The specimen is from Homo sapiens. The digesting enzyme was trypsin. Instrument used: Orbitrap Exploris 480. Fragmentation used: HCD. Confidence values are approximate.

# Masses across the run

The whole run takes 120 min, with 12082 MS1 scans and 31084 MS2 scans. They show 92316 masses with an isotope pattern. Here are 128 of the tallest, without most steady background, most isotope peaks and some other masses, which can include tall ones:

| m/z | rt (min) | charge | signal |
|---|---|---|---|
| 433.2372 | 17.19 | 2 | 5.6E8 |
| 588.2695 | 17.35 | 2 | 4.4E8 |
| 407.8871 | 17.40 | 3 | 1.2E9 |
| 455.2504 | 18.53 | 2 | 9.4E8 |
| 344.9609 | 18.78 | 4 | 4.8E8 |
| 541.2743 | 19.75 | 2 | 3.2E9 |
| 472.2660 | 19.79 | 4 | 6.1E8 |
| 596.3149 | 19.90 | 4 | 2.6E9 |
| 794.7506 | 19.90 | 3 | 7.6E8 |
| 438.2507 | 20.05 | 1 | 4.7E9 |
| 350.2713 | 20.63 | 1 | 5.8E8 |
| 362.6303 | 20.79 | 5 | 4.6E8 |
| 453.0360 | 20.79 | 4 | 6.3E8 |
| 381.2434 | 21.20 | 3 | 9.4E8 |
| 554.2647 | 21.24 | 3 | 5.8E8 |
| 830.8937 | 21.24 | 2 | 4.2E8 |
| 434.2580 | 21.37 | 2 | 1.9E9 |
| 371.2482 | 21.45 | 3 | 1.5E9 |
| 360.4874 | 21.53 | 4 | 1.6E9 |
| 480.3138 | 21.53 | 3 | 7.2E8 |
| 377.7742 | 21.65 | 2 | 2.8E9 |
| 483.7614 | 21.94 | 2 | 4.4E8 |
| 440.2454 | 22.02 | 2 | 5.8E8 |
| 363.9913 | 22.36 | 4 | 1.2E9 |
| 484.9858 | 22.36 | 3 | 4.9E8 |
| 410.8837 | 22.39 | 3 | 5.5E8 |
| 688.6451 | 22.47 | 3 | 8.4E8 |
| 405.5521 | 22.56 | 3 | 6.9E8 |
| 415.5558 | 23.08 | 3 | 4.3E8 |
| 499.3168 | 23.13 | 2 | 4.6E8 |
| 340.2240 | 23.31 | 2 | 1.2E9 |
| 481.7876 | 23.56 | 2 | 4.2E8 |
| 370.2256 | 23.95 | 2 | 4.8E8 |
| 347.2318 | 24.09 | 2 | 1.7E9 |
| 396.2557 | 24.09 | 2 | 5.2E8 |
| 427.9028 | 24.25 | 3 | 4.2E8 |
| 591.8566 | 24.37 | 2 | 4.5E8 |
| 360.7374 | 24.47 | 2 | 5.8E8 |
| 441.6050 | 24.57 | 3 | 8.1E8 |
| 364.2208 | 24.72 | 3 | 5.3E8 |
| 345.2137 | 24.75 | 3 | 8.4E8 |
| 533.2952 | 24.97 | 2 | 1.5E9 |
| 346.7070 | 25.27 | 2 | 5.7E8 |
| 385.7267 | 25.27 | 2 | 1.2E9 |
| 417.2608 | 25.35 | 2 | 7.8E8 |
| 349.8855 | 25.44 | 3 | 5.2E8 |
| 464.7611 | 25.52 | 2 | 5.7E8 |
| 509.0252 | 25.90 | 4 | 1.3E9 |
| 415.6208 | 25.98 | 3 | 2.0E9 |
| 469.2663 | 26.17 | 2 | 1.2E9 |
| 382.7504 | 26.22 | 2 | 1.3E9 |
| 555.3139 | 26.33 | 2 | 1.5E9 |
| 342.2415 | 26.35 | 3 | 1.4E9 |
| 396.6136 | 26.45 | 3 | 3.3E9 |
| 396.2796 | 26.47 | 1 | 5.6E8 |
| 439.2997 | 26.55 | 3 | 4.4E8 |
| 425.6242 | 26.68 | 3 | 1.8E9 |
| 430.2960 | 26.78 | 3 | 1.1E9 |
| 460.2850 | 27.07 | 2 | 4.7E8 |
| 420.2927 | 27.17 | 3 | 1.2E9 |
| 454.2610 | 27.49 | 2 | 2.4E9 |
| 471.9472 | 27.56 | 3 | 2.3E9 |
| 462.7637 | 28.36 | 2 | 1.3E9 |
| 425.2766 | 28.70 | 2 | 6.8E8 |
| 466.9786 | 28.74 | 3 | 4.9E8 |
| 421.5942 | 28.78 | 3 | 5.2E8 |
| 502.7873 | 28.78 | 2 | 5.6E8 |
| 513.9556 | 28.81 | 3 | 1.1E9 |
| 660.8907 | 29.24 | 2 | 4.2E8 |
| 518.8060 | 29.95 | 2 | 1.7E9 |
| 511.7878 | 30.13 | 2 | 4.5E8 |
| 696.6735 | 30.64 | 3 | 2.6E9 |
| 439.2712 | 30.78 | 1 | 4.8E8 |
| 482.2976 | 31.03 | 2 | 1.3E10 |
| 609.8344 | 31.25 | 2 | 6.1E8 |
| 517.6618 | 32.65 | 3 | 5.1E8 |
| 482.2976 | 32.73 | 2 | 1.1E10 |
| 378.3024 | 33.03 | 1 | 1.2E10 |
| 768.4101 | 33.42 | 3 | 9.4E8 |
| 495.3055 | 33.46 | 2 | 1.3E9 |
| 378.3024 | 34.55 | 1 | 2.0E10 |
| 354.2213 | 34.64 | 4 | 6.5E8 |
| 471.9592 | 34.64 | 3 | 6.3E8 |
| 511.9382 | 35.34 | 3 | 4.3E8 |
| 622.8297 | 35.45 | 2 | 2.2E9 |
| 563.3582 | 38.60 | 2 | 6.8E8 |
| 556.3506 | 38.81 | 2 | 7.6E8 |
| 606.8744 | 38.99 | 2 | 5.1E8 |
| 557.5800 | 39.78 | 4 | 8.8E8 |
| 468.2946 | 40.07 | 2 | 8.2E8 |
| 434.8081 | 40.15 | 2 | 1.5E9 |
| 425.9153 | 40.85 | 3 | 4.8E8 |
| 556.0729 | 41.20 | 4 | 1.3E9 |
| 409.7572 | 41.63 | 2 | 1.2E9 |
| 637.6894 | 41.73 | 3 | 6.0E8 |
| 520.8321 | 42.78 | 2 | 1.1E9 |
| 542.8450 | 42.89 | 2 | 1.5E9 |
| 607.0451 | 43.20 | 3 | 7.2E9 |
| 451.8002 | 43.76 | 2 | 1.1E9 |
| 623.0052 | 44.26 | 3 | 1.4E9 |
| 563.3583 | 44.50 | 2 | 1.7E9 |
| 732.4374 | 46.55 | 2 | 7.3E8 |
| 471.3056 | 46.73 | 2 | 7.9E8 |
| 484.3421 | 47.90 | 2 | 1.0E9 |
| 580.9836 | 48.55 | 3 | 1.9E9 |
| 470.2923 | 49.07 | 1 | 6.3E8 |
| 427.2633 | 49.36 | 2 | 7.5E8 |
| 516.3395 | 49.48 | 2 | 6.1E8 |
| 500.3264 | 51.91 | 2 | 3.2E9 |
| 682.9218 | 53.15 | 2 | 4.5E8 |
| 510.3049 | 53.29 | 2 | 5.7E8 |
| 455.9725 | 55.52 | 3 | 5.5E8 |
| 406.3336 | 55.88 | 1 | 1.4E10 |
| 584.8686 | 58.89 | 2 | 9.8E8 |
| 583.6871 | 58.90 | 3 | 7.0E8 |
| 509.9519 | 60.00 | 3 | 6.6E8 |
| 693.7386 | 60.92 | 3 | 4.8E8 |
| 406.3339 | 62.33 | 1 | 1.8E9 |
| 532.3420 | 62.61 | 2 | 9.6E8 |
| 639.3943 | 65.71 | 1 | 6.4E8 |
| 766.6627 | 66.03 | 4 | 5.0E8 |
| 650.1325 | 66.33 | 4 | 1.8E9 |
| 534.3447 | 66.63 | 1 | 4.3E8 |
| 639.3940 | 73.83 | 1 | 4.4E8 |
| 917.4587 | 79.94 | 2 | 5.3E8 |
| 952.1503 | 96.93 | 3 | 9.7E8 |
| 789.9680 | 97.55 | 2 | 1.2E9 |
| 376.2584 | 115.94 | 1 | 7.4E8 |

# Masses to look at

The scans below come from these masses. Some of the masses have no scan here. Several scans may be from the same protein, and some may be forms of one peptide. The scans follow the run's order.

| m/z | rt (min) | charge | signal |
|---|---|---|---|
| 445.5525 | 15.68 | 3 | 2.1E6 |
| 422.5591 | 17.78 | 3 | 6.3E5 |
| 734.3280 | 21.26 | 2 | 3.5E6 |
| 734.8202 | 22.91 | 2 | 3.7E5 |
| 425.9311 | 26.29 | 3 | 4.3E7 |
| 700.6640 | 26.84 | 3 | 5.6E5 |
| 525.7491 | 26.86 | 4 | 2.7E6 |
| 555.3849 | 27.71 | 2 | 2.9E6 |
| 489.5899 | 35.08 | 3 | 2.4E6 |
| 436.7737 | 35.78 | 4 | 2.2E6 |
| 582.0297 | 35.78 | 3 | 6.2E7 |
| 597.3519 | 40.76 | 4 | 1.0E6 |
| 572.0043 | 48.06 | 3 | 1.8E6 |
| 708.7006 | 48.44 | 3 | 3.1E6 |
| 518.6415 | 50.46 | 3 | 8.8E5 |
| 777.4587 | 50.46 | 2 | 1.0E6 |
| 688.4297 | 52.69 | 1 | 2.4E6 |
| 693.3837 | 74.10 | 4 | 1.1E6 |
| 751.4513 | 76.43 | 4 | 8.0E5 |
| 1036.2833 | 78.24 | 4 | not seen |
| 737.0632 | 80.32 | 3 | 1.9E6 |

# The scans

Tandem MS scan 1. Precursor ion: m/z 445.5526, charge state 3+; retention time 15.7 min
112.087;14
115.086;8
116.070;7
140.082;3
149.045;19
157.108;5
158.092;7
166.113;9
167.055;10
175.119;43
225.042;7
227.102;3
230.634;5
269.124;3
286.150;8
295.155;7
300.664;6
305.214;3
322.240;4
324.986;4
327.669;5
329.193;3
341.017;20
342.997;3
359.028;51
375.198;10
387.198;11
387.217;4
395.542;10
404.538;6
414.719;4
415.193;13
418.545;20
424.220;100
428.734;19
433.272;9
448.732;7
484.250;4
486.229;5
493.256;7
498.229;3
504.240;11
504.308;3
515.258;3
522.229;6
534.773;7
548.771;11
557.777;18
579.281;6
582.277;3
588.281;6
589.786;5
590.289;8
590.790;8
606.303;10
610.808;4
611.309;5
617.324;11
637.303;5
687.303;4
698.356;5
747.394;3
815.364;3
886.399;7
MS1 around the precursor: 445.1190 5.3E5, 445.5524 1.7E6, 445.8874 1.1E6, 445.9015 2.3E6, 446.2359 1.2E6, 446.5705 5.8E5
Peak labels: 112.09: imm(R-NH3) | 157.11: y1-H2O | 158.09: y1-NH3 | 175.12: y1 | 269.12: b2-NH3 | 286.15: b2 | 375.20: y3 | 387.20: a3 | 387.22: y6 2+ | 415.19: b3 | 424.22: parent-CH4SO 3+ | 486.23: y4-H2O | 498.23: b4-CH4SO | 504.24: y4 | 617.32: y5
Interpretation: REEM[Oxidation]RLEAER [0.99]

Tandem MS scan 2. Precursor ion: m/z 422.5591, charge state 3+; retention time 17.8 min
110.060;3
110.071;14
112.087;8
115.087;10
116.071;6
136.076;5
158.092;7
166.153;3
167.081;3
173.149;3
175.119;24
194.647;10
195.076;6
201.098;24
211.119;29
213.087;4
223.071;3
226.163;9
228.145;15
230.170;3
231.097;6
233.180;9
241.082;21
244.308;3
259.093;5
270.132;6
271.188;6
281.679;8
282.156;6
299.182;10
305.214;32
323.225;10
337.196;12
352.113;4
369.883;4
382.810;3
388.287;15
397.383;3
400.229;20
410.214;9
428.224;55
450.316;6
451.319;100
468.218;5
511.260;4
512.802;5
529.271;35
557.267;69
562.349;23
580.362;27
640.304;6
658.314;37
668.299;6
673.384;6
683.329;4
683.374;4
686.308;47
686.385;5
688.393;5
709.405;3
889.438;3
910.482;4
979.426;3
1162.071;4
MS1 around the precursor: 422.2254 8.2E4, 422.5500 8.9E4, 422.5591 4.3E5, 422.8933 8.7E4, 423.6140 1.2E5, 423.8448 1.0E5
Peak labels: 112.09: imm(R-NH3) | 211.12: b2-NH3 | 226.16: y1 2+ | 228.15: b2 | 231.10: int. EE-CO | 241.08: int. EE-H2O | 259.09: int. EE | 270.13: b5-H2O 2+ | 271.19: a3 | 281.68: y2-H2O 2+ | 282.16: b3-NH3 | 299.18: b3 | 305.21: cleaved tag | 400.23: a4 | 410.21: b4-H2O | 428.22: b4 | 451.32: y1 | 529.27: a5 | 557.27: b5 | 562.35: y2-H2O | 580.36: y2 | 658.31: a6 | 668.30: b6-H2O | 686.31: b6 | 709.41: y3
Interpretation: ARAEEEEK[TMTpro] [0.99]

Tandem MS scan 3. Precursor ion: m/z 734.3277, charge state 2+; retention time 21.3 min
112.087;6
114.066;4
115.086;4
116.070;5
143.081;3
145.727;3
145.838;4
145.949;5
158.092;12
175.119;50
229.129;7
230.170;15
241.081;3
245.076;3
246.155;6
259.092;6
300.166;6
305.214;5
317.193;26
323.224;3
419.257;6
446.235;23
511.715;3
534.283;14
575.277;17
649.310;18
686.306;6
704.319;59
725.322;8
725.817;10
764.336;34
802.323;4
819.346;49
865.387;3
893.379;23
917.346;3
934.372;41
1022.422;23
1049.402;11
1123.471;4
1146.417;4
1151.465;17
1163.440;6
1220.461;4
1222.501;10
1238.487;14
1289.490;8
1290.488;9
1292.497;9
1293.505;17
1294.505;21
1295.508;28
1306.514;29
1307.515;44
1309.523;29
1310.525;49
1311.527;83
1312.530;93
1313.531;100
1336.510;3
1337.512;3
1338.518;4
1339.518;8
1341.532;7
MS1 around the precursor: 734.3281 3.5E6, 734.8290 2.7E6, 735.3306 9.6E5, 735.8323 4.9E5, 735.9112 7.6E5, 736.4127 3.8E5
Peak labels: 112.09: imm(R-NH3) | 115.09: int. AA-CO | 143.08: int. AA | 158.09: y1-NH3 | 175.12: y1 | 229.13: y2-NH3 | 241.08: int. EE-H2O | 245.08: int. DE | 246.16: y2 | 259.09: int. EE | 300.17: y3-NH3 | 305.21: cleaved tag | 317.19: y3 | 419.26: b1 | 446.24: y4 | 534.28: b2 | 575.28: y5 | 649.31: b3 | 686.31: y6-H2O | 704.32: y6 | 725.32: parent-H2O 2+ | 725.82: parent-NH3 2+ | 764.34: b4 | 802.32: y7-NH3 | 819.35: y7 | 865.39: a5 | 893.38: b5 | 917.35: y8-NH3 | 934.37: y8 | 1022.42: b6 | 1049.40: y9 | 1123.47: a7 | 1151.47: b7 | 1222.50: b8
Interpretation: [TMTpro]-NDDDEEEAAR [0.99]

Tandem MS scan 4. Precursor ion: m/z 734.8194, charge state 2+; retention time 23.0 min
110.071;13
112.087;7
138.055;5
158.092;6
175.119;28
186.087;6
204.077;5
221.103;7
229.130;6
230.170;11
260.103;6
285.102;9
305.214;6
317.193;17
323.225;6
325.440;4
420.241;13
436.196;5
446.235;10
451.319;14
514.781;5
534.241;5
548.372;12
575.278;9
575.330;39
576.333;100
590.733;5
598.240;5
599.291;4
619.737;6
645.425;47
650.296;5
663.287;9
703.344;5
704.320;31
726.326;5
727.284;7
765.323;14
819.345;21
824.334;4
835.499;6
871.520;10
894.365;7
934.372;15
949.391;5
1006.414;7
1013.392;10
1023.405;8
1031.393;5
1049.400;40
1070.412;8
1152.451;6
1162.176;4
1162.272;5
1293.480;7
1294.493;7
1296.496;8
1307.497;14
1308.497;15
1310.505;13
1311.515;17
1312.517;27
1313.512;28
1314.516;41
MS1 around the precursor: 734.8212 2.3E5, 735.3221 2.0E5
Compared with scan 3, the neutral mass is about 0.98 Da heavier. Recurring here: scan 3's y1, y3, y4, y5, y6, y7, y8 and y9. Moved by the same mass: that scan's b1 to 420.24, b3 to 650.30, b4 to 765.32, b5 to 894.37, b6 to 1023.41.
Peak labels: 112.09: imm(R-NH3) | 158.09: y1-NH3 | 175.12: y1 | 229.13: y2-NH3 | 305.21: cleaved tag | 317.19: y3 | 420.24: b1 | 446.24: y4 | 575.28: y5 | 650.30: b3 | 704.32: y6 | 765.32: b4 | 819.35: y7 | 894.37: b5 | 934.37: y8 | 1023.41: b6 | 1031.39: y9-H2O | 1049.40: y9 | 1152.45: b7
Interpretation: [TMTpro]-N[Deamidated]DDDEEEAAR [0.99]

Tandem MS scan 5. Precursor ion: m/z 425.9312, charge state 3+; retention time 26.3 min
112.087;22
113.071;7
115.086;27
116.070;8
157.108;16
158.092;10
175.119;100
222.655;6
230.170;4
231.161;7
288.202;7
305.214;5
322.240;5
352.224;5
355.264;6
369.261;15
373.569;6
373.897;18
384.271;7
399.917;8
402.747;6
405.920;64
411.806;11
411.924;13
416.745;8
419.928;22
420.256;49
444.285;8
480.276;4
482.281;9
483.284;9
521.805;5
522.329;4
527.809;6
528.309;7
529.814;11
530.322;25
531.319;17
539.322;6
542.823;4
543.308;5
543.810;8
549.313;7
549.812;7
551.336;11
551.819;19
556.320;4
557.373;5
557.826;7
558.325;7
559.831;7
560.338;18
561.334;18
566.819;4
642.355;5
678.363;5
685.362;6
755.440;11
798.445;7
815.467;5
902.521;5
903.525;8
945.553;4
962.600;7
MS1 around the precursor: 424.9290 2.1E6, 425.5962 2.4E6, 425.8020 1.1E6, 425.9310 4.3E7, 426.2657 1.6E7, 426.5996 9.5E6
Peak labels: 112.09: imm(R-NH3) | 157.11: y1-H2O | 158.09: y1-NH3 | 175.12: y1 | 222.66: y3 2+ | 231.16: b1 2+ | 305.21: cleaved tag | 352.22: b3 2+ | 416.75: b4 2+ | 419.93: parent-H2O 3+ | 420.26: parent-NH3 3+ | 542.82: b6-NH3 2+ | 551.34: b6 2+ | 556.32: y4-NH3 | 557.37: b2-NH3 | 685.36: y5-NH3 | 798.45: y6-NH3 | 815.47: y6
Interpretation: [TMTpro]-RLEELRR [0.95]

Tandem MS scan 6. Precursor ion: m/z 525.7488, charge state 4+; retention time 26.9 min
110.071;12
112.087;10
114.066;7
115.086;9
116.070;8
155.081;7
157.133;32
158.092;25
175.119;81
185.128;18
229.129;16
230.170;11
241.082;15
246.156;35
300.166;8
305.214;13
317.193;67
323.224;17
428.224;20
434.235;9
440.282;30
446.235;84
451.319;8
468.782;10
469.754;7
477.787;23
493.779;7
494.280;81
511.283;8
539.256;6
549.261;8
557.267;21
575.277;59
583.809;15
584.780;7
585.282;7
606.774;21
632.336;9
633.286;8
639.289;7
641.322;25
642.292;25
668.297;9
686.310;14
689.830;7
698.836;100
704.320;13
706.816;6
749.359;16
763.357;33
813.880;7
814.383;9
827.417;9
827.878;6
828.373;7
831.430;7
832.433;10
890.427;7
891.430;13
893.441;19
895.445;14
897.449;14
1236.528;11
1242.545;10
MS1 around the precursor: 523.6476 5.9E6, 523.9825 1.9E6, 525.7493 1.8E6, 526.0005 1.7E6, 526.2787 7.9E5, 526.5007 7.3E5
Against scan 4, this peptide measures about 631.34 Da heavier. The peaks in common include scan 4's y1, y3, y4, y5 and y6.
Peak labels: 112.09: imm(R-NH3) | 158.09: y1-NH3 | 175.12: y1 | 229.13: y2-NH3 | 246.16: y2 | 300.17: y3-NH3 | 305.21: cleaved tag | 317.19: y3 | 428.22: y4-H2O | 446.24: y4 | 468.78: b5 2+ | 557.27: y5-H2O | 575.28: y5 | 583.81: b7 2+ | 641.32: b8 2+ | 686.31: y6-H2O | 689.83: b9-H2O 2+ | 698.84: b9 2+ | 704.32: y6 | 763.36: b10 2+ | 827.88: b11 2+ | 828.37: b11 2+ isotope
Interpretation: [TMTpro]-IAYQRN[Deamidated]DDDEEEAAR [0.90]; [TMTpro]-IAYQ[Deamidated]RNDDDEEEAAR [0.05]
The site of the modification is ambiguous.

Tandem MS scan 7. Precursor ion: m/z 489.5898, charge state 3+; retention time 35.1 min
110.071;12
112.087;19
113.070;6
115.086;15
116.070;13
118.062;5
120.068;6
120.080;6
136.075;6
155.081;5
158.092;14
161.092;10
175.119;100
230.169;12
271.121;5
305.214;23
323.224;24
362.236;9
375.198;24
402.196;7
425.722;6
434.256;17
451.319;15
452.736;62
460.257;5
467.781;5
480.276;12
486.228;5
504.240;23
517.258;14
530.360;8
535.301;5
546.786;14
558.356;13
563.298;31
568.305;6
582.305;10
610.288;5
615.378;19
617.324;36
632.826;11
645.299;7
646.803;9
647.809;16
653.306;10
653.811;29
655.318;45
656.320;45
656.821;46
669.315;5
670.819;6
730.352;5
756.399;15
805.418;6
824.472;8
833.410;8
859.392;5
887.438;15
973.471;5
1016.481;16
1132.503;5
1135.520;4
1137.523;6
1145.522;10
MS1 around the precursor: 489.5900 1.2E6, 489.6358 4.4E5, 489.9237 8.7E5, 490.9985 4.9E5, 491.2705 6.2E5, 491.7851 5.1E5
Relative to scan 1, the neutral mass is about 132.11 Da heavier. The peaks in common include that scan's y1, y3, y4 and y5.
Peak labels: 112.09: imm(R-NH3) | 158.09: y1-NH3 | 175.12: y1 | 305.21: cleaved tag | 375.20: y3 | 425.72: b4 2+ | 434.26: b1 | 452.74: y7 2+ | 486.23: y4-H2O | 504.24: y4 | 517.26: y8 2+ | 535.30: a2 | 546.79: b6 2+ | 563.30: b2 | 582.31: b7 2+ | 617.32: y5 | 756.40: y6-NH3 | 833.41: b4-NH3 | 887.44: y7-NH3 | 1016.48: y8-NH3
Interpretation: [TMTpro]-EEMRLEAER [0.99]

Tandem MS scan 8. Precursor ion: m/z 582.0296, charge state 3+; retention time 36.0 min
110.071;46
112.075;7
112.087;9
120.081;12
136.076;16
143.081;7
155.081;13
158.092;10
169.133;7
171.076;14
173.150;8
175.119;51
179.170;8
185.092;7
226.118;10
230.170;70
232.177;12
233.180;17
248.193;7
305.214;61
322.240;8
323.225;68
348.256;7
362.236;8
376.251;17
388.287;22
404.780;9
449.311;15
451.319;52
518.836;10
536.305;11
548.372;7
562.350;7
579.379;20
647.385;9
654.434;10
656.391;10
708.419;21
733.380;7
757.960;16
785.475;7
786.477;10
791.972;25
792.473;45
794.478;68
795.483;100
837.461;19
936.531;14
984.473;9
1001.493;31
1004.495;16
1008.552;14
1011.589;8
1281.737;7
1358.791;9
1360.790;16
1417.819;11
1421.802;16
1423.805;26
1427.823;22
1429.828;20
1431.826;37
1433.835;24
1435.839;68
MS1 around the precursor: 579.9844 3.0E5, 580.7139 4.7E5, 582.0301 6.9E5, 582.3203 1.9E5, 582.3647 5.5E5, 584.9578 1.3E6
Peak labels: 305.21: cleaved tag | 348.26: a1 | 376.25: b1 | 404.78: b2 2+ | 451.32: y1 | 518.84: b4 2+ | 562.35: y2-NH3 | 579.38: y2 | 647.39: b6 2+ | 708.42: y3 | 837.46: y4 | 936.53: y5
Interpretation: [TMTpro]-AK[TMTpro]VEEQK[TMTpro] [0.90]

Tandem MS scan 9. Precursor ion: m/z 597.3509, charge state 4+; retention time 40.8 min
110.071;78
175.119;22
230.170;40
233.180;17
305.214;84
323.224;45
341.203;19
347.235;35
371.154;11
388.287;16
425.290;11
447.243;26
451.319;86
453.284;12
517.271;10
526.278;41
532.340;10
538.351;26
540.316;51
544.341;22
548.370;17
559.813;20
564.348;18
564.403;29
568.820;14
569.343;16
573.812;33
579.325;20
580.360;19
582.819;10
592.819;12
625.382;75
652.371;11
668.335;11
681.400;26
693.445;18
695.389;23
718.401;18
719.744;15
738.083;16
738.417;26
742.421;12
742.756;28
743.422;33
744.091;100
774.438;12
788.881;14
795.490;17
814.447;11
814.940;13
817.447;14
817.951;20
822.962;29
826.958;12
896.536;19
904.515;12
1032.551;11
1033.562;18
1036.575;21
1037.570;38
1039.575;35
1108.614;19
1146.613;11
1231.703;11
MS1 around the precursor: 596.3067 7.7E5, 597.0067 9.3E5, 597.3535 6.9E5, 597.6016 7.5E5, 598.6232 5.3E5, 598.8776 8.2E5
Peak labels: 305.21: cleaved tag | 451.32: y1 | 564.35: y4 2+ | 573.81: b8 2+ | 580.36: y2 | 695.39: y3 | 904.52: b6 | 1146.61: b8
Interpretation: [TMTpro]-RGSIGENQIK[TMTpro]DEK[TMTpro] [0.90]

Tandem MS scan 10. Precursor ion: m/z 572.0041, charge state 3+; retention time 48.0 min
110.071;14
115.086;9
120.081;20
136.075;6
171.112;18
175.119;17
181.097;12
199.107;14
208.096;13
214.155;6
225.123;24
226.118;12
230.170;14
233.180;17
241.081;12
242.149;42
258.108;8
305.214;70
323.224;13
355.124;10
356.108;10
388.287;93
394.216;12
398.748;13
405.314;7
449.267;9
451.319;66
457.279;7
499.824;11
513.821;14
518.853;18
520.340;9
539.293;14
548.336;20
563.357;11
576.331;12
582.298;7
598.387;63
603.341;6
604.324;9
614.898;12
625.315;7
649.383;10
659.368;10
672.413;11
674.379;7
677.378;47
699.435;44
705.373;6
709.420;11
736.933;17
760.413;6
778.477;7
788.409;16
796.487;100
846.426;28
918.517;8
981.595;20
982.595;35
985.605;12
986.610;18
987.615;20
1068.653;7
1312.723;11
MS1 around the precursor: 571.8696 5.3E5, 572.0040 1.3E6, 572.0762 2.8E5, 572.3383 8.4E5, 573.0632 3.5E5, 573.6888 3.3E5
Peak labels: 120.08: imm(F) | 214.16: a2 | 225.12: b2-NH3 | 242.15: b2 | 305.21: cleaved tag | 398.75: y4 2+ | 451.32: y1 | 598.39: y2 | 614.90: y5 2+ | 659.37: int. EDK[TMTpro]-H2O | 672.41: y6 2+ | 677.38: int. EDK[TMTpro] | 699.44: y3 | 736.93: y7 2+ | 778.48: y4-H2O | 796.49: y4 | 918.52: b5
Interpretation: LQEDK[TMTpro]PTFK[TMTpro] [0.99]

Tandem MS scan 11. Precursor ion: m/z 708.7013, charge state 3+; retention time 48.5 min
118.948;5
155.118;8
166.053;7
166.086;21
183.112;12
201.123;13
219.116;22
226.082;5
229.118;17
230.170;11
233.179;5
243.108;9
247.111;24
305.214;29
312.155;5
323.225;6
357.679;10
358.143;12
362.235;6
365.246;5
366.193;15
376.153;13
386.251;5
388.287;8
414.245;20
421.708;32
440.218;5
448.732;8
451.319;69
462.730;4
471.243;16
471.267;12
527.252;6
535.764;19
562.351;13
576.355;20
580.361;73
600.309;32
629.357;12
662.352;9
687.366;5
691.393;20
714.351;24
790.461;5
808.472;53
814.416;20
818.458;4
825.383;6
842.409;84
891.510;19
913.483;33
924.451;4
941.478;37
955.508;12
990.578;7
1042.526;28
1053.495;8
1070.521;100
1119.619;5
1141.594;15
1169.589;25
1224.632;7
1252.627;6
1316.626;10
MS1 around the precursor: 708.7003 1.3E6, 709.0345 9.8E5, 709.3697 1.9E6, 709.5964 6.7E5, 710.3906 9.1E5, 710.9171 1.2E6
Peak labels: 183.11: int. SI-H2O | 201.12: int. SI | 219.12: int. VM[Oxidation]-CO | 229.12: int. VE | 243.11: int. NQ | 247.11: int. VM[Oxidation] | 305.21: cleaved tag | 357.68: b7 2+ | 358.14: int. EVM[Oxidation]-H2O | 376.15: int. EVM[Oxidation] | 386.25: a4 | 414.25: b4 | 421.71: b8 2+ | 451.32: y1 | 462.73: b9-NH3 2+ | 471.24: b9 2+ | 471.27: b5 | 527.25: b10-NH3 2+ | 535.76: b10 2+ | 562.35: y2-H2O | 580.36: y2 | 600.31: b6 | 687.37: parent-CH4SO 3+ | 691.39: y3-H2O | 714.35: b7 | 790.46: y4-H2O | 808.47: y4 | 814.42: a8 | 825.38: b8-NH3 | 842.41: b8 | 891.51: y5-CH4SO | 913.48: a9 | 924.45: b9-NH3 | 941.48: b9 | 955.51: y5 | 990.58: y6-CH4SO | 1042.53: a10 | 1053.50: b10-NH3 | 1070.52: b10 | 1119.62: y7-CH4SO | 1141.59: a11 | 1169.59: b11 | 1252.63: b12-CH4SO | 1316.63: b12
Interpretation: RGSIGENQVEVM[Oxidation]VEEK[TMTpro] [0.99]

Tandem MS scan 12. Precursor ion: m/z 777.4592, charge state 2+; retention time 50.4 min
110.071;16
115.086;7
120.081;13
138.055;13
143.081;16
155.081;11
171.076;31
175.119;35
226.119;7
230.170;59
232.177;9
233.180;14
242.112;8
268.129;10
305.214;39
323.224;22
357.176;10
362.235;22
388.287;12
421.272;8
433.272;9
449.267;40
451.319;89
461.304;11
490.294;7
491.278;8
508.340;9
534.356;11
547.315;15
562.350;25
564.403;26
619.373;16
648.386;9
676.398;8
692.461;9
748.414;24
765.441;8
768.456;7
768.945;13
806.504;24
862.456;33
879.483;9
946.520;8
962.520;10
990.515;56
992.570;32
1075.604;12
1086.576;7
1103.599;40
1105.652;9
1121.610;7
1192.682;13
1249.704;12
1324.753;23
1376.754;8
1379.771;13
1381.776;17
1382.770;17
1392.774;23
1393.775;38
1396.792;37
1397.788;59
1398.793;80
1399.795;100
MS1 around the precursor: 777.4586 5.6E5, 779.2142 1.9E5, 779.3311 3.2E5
Peak labels: 305.21: cleaved tag | 362.24: b1 | 421.27: a2 | 449.27: b2 | 451.32: y1 | 534.36: a3 | 562.35: b3 | 564.40: y2 | 619.37: b4 | 692.46: y3 | 748.41: b5 | 768.46: parent-H2O 2+ | 768.95: parent-NH3 2+ | 806.50: y4 | 862.46: b6 | 962.52: a7 | 990.52: b7 | 992.57: y6 | 1075.60: a8 | 1086.58: b8-NH3 | 1103.60: b8 | 1105.65: y7 | 1192.68: y8
Interpretation: [TMTpro]-GSIGENQIK[TMTpro] [0.99]

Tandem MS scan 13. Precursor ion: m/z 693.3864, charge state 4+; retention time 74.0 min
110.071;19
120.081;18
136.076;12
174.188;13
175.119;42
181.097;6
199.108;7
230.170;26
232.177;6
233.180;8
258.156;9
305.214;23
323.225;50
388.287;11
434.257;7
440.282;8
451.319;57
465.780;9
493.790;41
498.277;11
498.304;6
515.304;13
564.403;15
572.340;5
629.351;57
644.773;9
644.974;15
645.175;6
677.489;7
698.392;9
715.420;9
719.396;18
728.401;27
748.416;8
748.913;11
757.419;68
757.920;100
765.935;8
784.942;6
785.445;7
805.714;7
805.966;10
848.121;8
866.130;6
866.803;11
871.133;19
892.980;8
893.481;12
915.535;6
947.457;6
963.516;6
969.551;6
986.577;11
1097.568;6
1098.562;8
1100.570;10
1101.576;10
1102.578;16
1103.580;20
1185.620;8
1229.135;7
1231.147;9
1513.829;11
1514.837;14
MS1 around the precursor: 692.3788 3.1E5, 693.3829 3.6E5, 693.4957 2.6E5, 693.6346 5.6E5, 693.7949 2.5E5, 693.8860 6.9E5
Peak labels: 120.08: imm(F) | 175.12: y1 | 181.10: int. PT-H2O | 199.11: int. PT | 258.16: y4 2+ | 305.21: cleaved tag | 434.26: b1 | 493.79: y9 2+ | 498.28: y4-NH3 | 498.30: b3 2+ | 515.30: y4 | 629.35: b5 2+ | 698.39: y6-NH3 | 715.42: y6 | 719.40: b7-H2O 2+ | 728.40: b7 2+ | 748.42: y14-H2O 2+ | 748.91: y14-NH3 2+ | 757.42: y14 2+ | 757.92: y14 2+ isotope | 784.94: b8 2+ | 785.45: b8 2+ isotope | 892.98: b10 2+ | 893.48: b10 2+ isotope | 915.54: y8 | 969.55: y9-NH3 | 986.58: y9 | 1185.62: y11-NH3 | 1513.83: y14 | 1514.84: y14 isotope
Interpretation: [TMTpro]-Q[Deamidated]K[TMTpro]EFDPTITDASLSLPSRR [0.99]

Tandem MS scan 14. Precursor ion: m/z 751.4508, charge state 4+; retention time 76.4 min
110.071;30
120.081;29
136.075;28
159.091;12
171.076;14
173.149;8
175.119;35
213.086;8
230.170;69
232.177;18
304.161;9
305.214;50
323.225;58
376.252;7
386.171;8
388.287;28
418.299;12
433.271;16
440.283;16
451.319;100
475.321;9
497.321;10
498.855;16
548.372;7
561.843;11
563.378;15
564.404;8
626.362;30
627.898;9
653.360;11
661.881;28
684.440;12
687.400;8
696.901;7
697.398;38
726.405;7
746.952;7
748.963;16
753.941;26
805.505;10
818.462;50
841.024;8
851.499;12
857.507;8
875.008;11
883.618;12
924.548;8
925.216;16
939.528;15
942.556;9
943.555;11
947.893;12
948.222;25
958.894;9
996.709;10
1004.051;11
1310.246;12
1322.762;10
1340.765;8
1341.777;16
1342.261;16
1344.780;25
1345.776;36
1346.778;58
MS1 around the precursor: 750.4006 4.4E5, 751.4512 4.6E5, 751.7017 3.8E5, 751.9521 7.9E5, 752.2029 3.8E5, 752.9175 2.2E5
Peak labels: 305.21: cleaved tag | 433.27: b1 | 451.32: y1 | 497.32: b3 2+ | 498.86: y3 2+ | 561.84: b4 2+ | 563.38: y4 2+ | 626.36: b5 2+ | 627.90: y5 2+ | 653.36: b6-NH3 2+ | 661.88: b6 2+ | 684.44: y6 2+ | 697.40: b7 2+ | 746.95: parent-H2O 4+ | 748.96: y7 2+ | 753.94: b8 2+ | 805.51: y8 2+ | 818.46: b9 2+ | 841.02: y9 2+ | 851.50: b14 3+ | 857.51: y14 3+ | 875.01: b10 2+ | 883.62: y2 | 939.53: b11 2+ | 996.71: y3 | 1004.05: b12 2+ | 1322.76: b6
Interpretation: [TMTpro]-QK[TMTpro]QQ[Deamidated]EAALELEELK[TMTpro]K[TMTpro] [0.85]; [TMTpro]-QK[TMTpro]Q[Deamidated]QEAALELEELK[TMTpro]K[TMTpro] [0.10]
The site of the modification is ambiguous.

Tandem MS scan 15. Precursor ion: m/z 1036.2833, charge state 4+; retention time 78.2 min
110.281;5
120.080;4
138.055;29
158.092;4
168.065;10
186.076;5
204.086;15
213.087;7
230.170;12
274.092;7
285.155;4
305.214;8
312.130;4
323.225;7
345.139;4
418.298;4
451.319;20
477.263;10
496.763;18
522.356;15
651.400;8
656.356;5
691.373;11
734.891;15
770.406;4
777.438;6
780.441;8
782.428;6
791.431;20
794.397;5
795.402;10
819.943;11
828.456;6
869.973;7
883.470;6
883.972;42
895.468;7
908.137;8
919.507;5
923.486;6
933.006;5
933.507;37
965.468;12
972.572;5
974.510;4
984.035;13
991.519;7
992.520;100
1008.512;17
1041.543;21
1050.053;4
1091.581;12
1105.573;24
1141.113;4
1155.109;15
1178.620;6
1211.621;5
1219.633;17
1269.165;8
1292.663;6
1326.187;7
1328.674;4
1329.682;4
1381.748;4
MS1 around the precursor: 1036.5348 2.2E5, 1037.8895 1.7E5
Peak labels: 213.09: int. PD | 285.16: int. GQV | 305.21: cleaved tag | 345.14: int. TDQ | 451.32: y1 | 496.76: y6 2+ | 522.36: y2 | 651.40: y3 | 691.37: b6 2+ | 734.89: b7 2+ | 780.44: y4 | 782.43: b8-H2O 2+ | 791.43: b8 2+ | 794.40: y12-H2O 2+ | 819.94: b9 2+ | 883.97: b10 2+ | 895.47: y5 | 933.51: b11 2+ | 974.51: y6-H2O | 984.04: b12 2+ | 992.52: y6 | 1041.54: b13 2+ | 1091.58: y7 | 1105.57: b14 2+ | 1155.11: b15 2+ | 1178.62: y8 | 1219.63: b16 2+ | 1269.17: b17 2+ | 1292.66: y9 | 1326.19: b18 2+ | 1328.67: y22-H2O 2+ | 1381.75: b6
Interpretation: [TMTpro]-Q[Deamidated]K[TMTpro]QEEESLGQVTDQVEVNAQNSVPDEEAK[TMTpro] [0.75]; [TMTpro]-QK[TMTpro]Q[Deamidated]EEESLGQVTDQVEVNAQNSVPDEEAK[TMTpro] [0.20]
The site of the modification is ambiguous.

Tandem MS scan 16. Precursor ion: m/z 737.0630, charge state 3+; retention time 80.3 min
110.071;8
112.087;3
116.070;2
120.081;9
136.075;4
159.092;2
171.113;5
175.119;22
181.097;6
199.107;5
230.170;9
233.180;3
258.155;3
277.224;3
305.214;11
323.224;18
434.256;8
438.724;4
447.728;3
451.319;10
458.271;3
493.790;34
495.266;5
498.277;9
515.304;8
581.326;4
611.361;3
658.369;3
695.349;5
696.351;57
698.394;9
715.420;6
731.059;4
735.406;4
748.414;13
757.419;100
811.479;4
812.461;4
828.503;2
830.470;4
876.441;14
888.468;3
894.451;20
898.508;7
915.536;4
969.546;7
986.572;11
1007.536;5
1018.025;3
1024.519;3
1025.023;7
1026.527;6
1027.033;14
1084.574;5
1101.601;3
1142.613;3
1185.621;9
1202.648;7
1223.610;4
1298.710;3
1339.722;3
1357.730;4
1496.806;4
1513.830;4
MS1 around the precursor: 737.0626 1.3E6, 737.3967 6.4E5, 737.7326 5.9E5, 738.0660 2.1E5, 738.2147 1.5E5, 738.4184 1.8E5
Relative to scan 13, the neutral mass is about 561.35 Da lighter. Recurring here: scan 13's y4, y4 2+, y6, y8, y9, y9 2+, y14 and y14 2+.
Peak labels: 112.09: imm(R-NH3) | 120.08: imm(F) | 171.11: int. PT-CO | 175.12: y1 | 181.10: int. PT-H2O | 199.11: int. PT | 258.16: y4 2+ | 305.21: cleaved tag | 434.26: b1 | 458.27: y8 2+ | 493.79: y9 2+ | 498.28: y4-NH3 | 515.30: y4 | 581.33: b2 | 611.36: y5-NH3 | 658.37: y12 2+ | 696.35: b3 | 698.39: y6-NH3 | 715.42: y6 | 731.06: parent-H2O 3+ | 748.41: y14-H2O 2+ | 757.42: y14 2+ | 811.48: y7-NH3 | 828.50: y7 | 876.44: b5-H2O | 888.47: y16 2+ | 894.45: b5 | 898.51: y8-NH3 | 915.54: y8 | 969.55: y9-NH3 | 986.57: y9 | 1007.54: b6 | 1084.57: y10-NH3 | 1101.60: y10 | 1185.62: y11-NH3 | 1202.65: y11 | 1223.61: b8 | 1298.71: y12-NH3 | 1496.81: y14-NH3 | 1513.83: y14
Interpretation: [TMTpro]-EFDPTITDASLSLPSRR [0.99]

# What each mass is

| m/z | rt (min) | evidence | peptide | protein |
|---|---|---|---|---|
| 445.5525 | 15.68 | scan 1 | REEM[Oxidation]RLEAER | CALD1 |
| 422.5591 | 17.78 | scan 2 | ARAEEEEK[TMTpro] | CALD1 |
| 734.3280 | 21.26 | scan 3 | [TMTpro]-NDDDEEEAAR | CALD1 |
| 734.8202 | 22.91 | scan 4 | [TMTpro]-N[Deamidated]DDDEEEAAR | CALD1 |
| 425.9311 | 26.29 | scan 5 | [TMTpro]-RLEELRR | CALD1 |
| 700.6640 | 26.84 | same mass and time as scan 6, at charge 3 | [TMTpro]-IAYQRN[Deamidated]DDDEEEAAR (site uncertain) | CALD1 |
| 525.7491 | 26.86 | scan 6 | [TMTpro]-IAYQRN[Deamidated]DDDEEEAAR (site uncertain) | CALD1 |
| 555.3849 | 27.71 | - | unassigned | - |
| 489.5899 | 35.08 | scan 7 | [TMTpro]-EEMRLEAER | CALD1 |
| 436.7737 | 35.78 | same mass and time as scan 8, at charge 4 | [TMTpro]-AK[TMTpro]VEEQK[TMTpro] | CALD1 |
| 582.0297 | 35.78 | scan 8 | [TMTpro]-AK[TMTpro]VEEQK[TMTpro] | CALD1 |
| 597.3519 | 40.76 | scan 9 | [TMTpro]-RGSIGENQIK[TMTpro]DEK[TMTpro] | a variant or close relative of CALD1 |
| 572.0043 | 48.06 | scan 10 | LQEDK[TMTpro]PTFK[TMTpro] | CALD1 |
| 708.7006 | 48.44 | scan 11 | RGSIGENQVEVM[Oxidation]VEEK[TMTpro] | CALD1 |
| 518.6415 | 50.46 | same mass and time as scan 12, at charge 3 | [TMTpro]-GSIGENQIK[TMTpro] | a variant or close relative of CALD1 |
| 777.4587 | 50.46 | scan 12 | [TMTpro]-GSIGENQIK[TMTpro] | a variant or close relative of CALD1 |
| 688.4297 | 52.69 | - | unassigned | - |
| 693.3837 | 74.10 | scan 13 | [TMTpro]-Q[Deamidated]K[TMTpro]EFDPTITDASLSLPSRR | CALD1 |
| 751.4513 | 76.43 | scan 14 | [TMTpro]-QK[TMTpro]QQ[Deamidated]EAALELEELK[TMTpro]K[TMTpro] (site uncertain) | CALD1 |
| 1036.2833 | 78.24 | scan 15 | [TMTpro]-Q[Deamidated]K[TMTpro]QEEESLGQVTDQVEVNAQNSVPDEEAK[TMTpro] (site uncertain) | CALD1 |
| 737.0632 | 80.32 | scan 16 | [TMTpro]-EFDPTITDASLSLPSRR | CALD1 |

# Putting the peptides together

- Scans 1, 2, 3, 4, 5, 6, 7, 8, 9, 10, 11, 12, 13, 14, 15 and 16: 15 peptides of Caldesmon (CALD1, Q05682) or of its close relatives.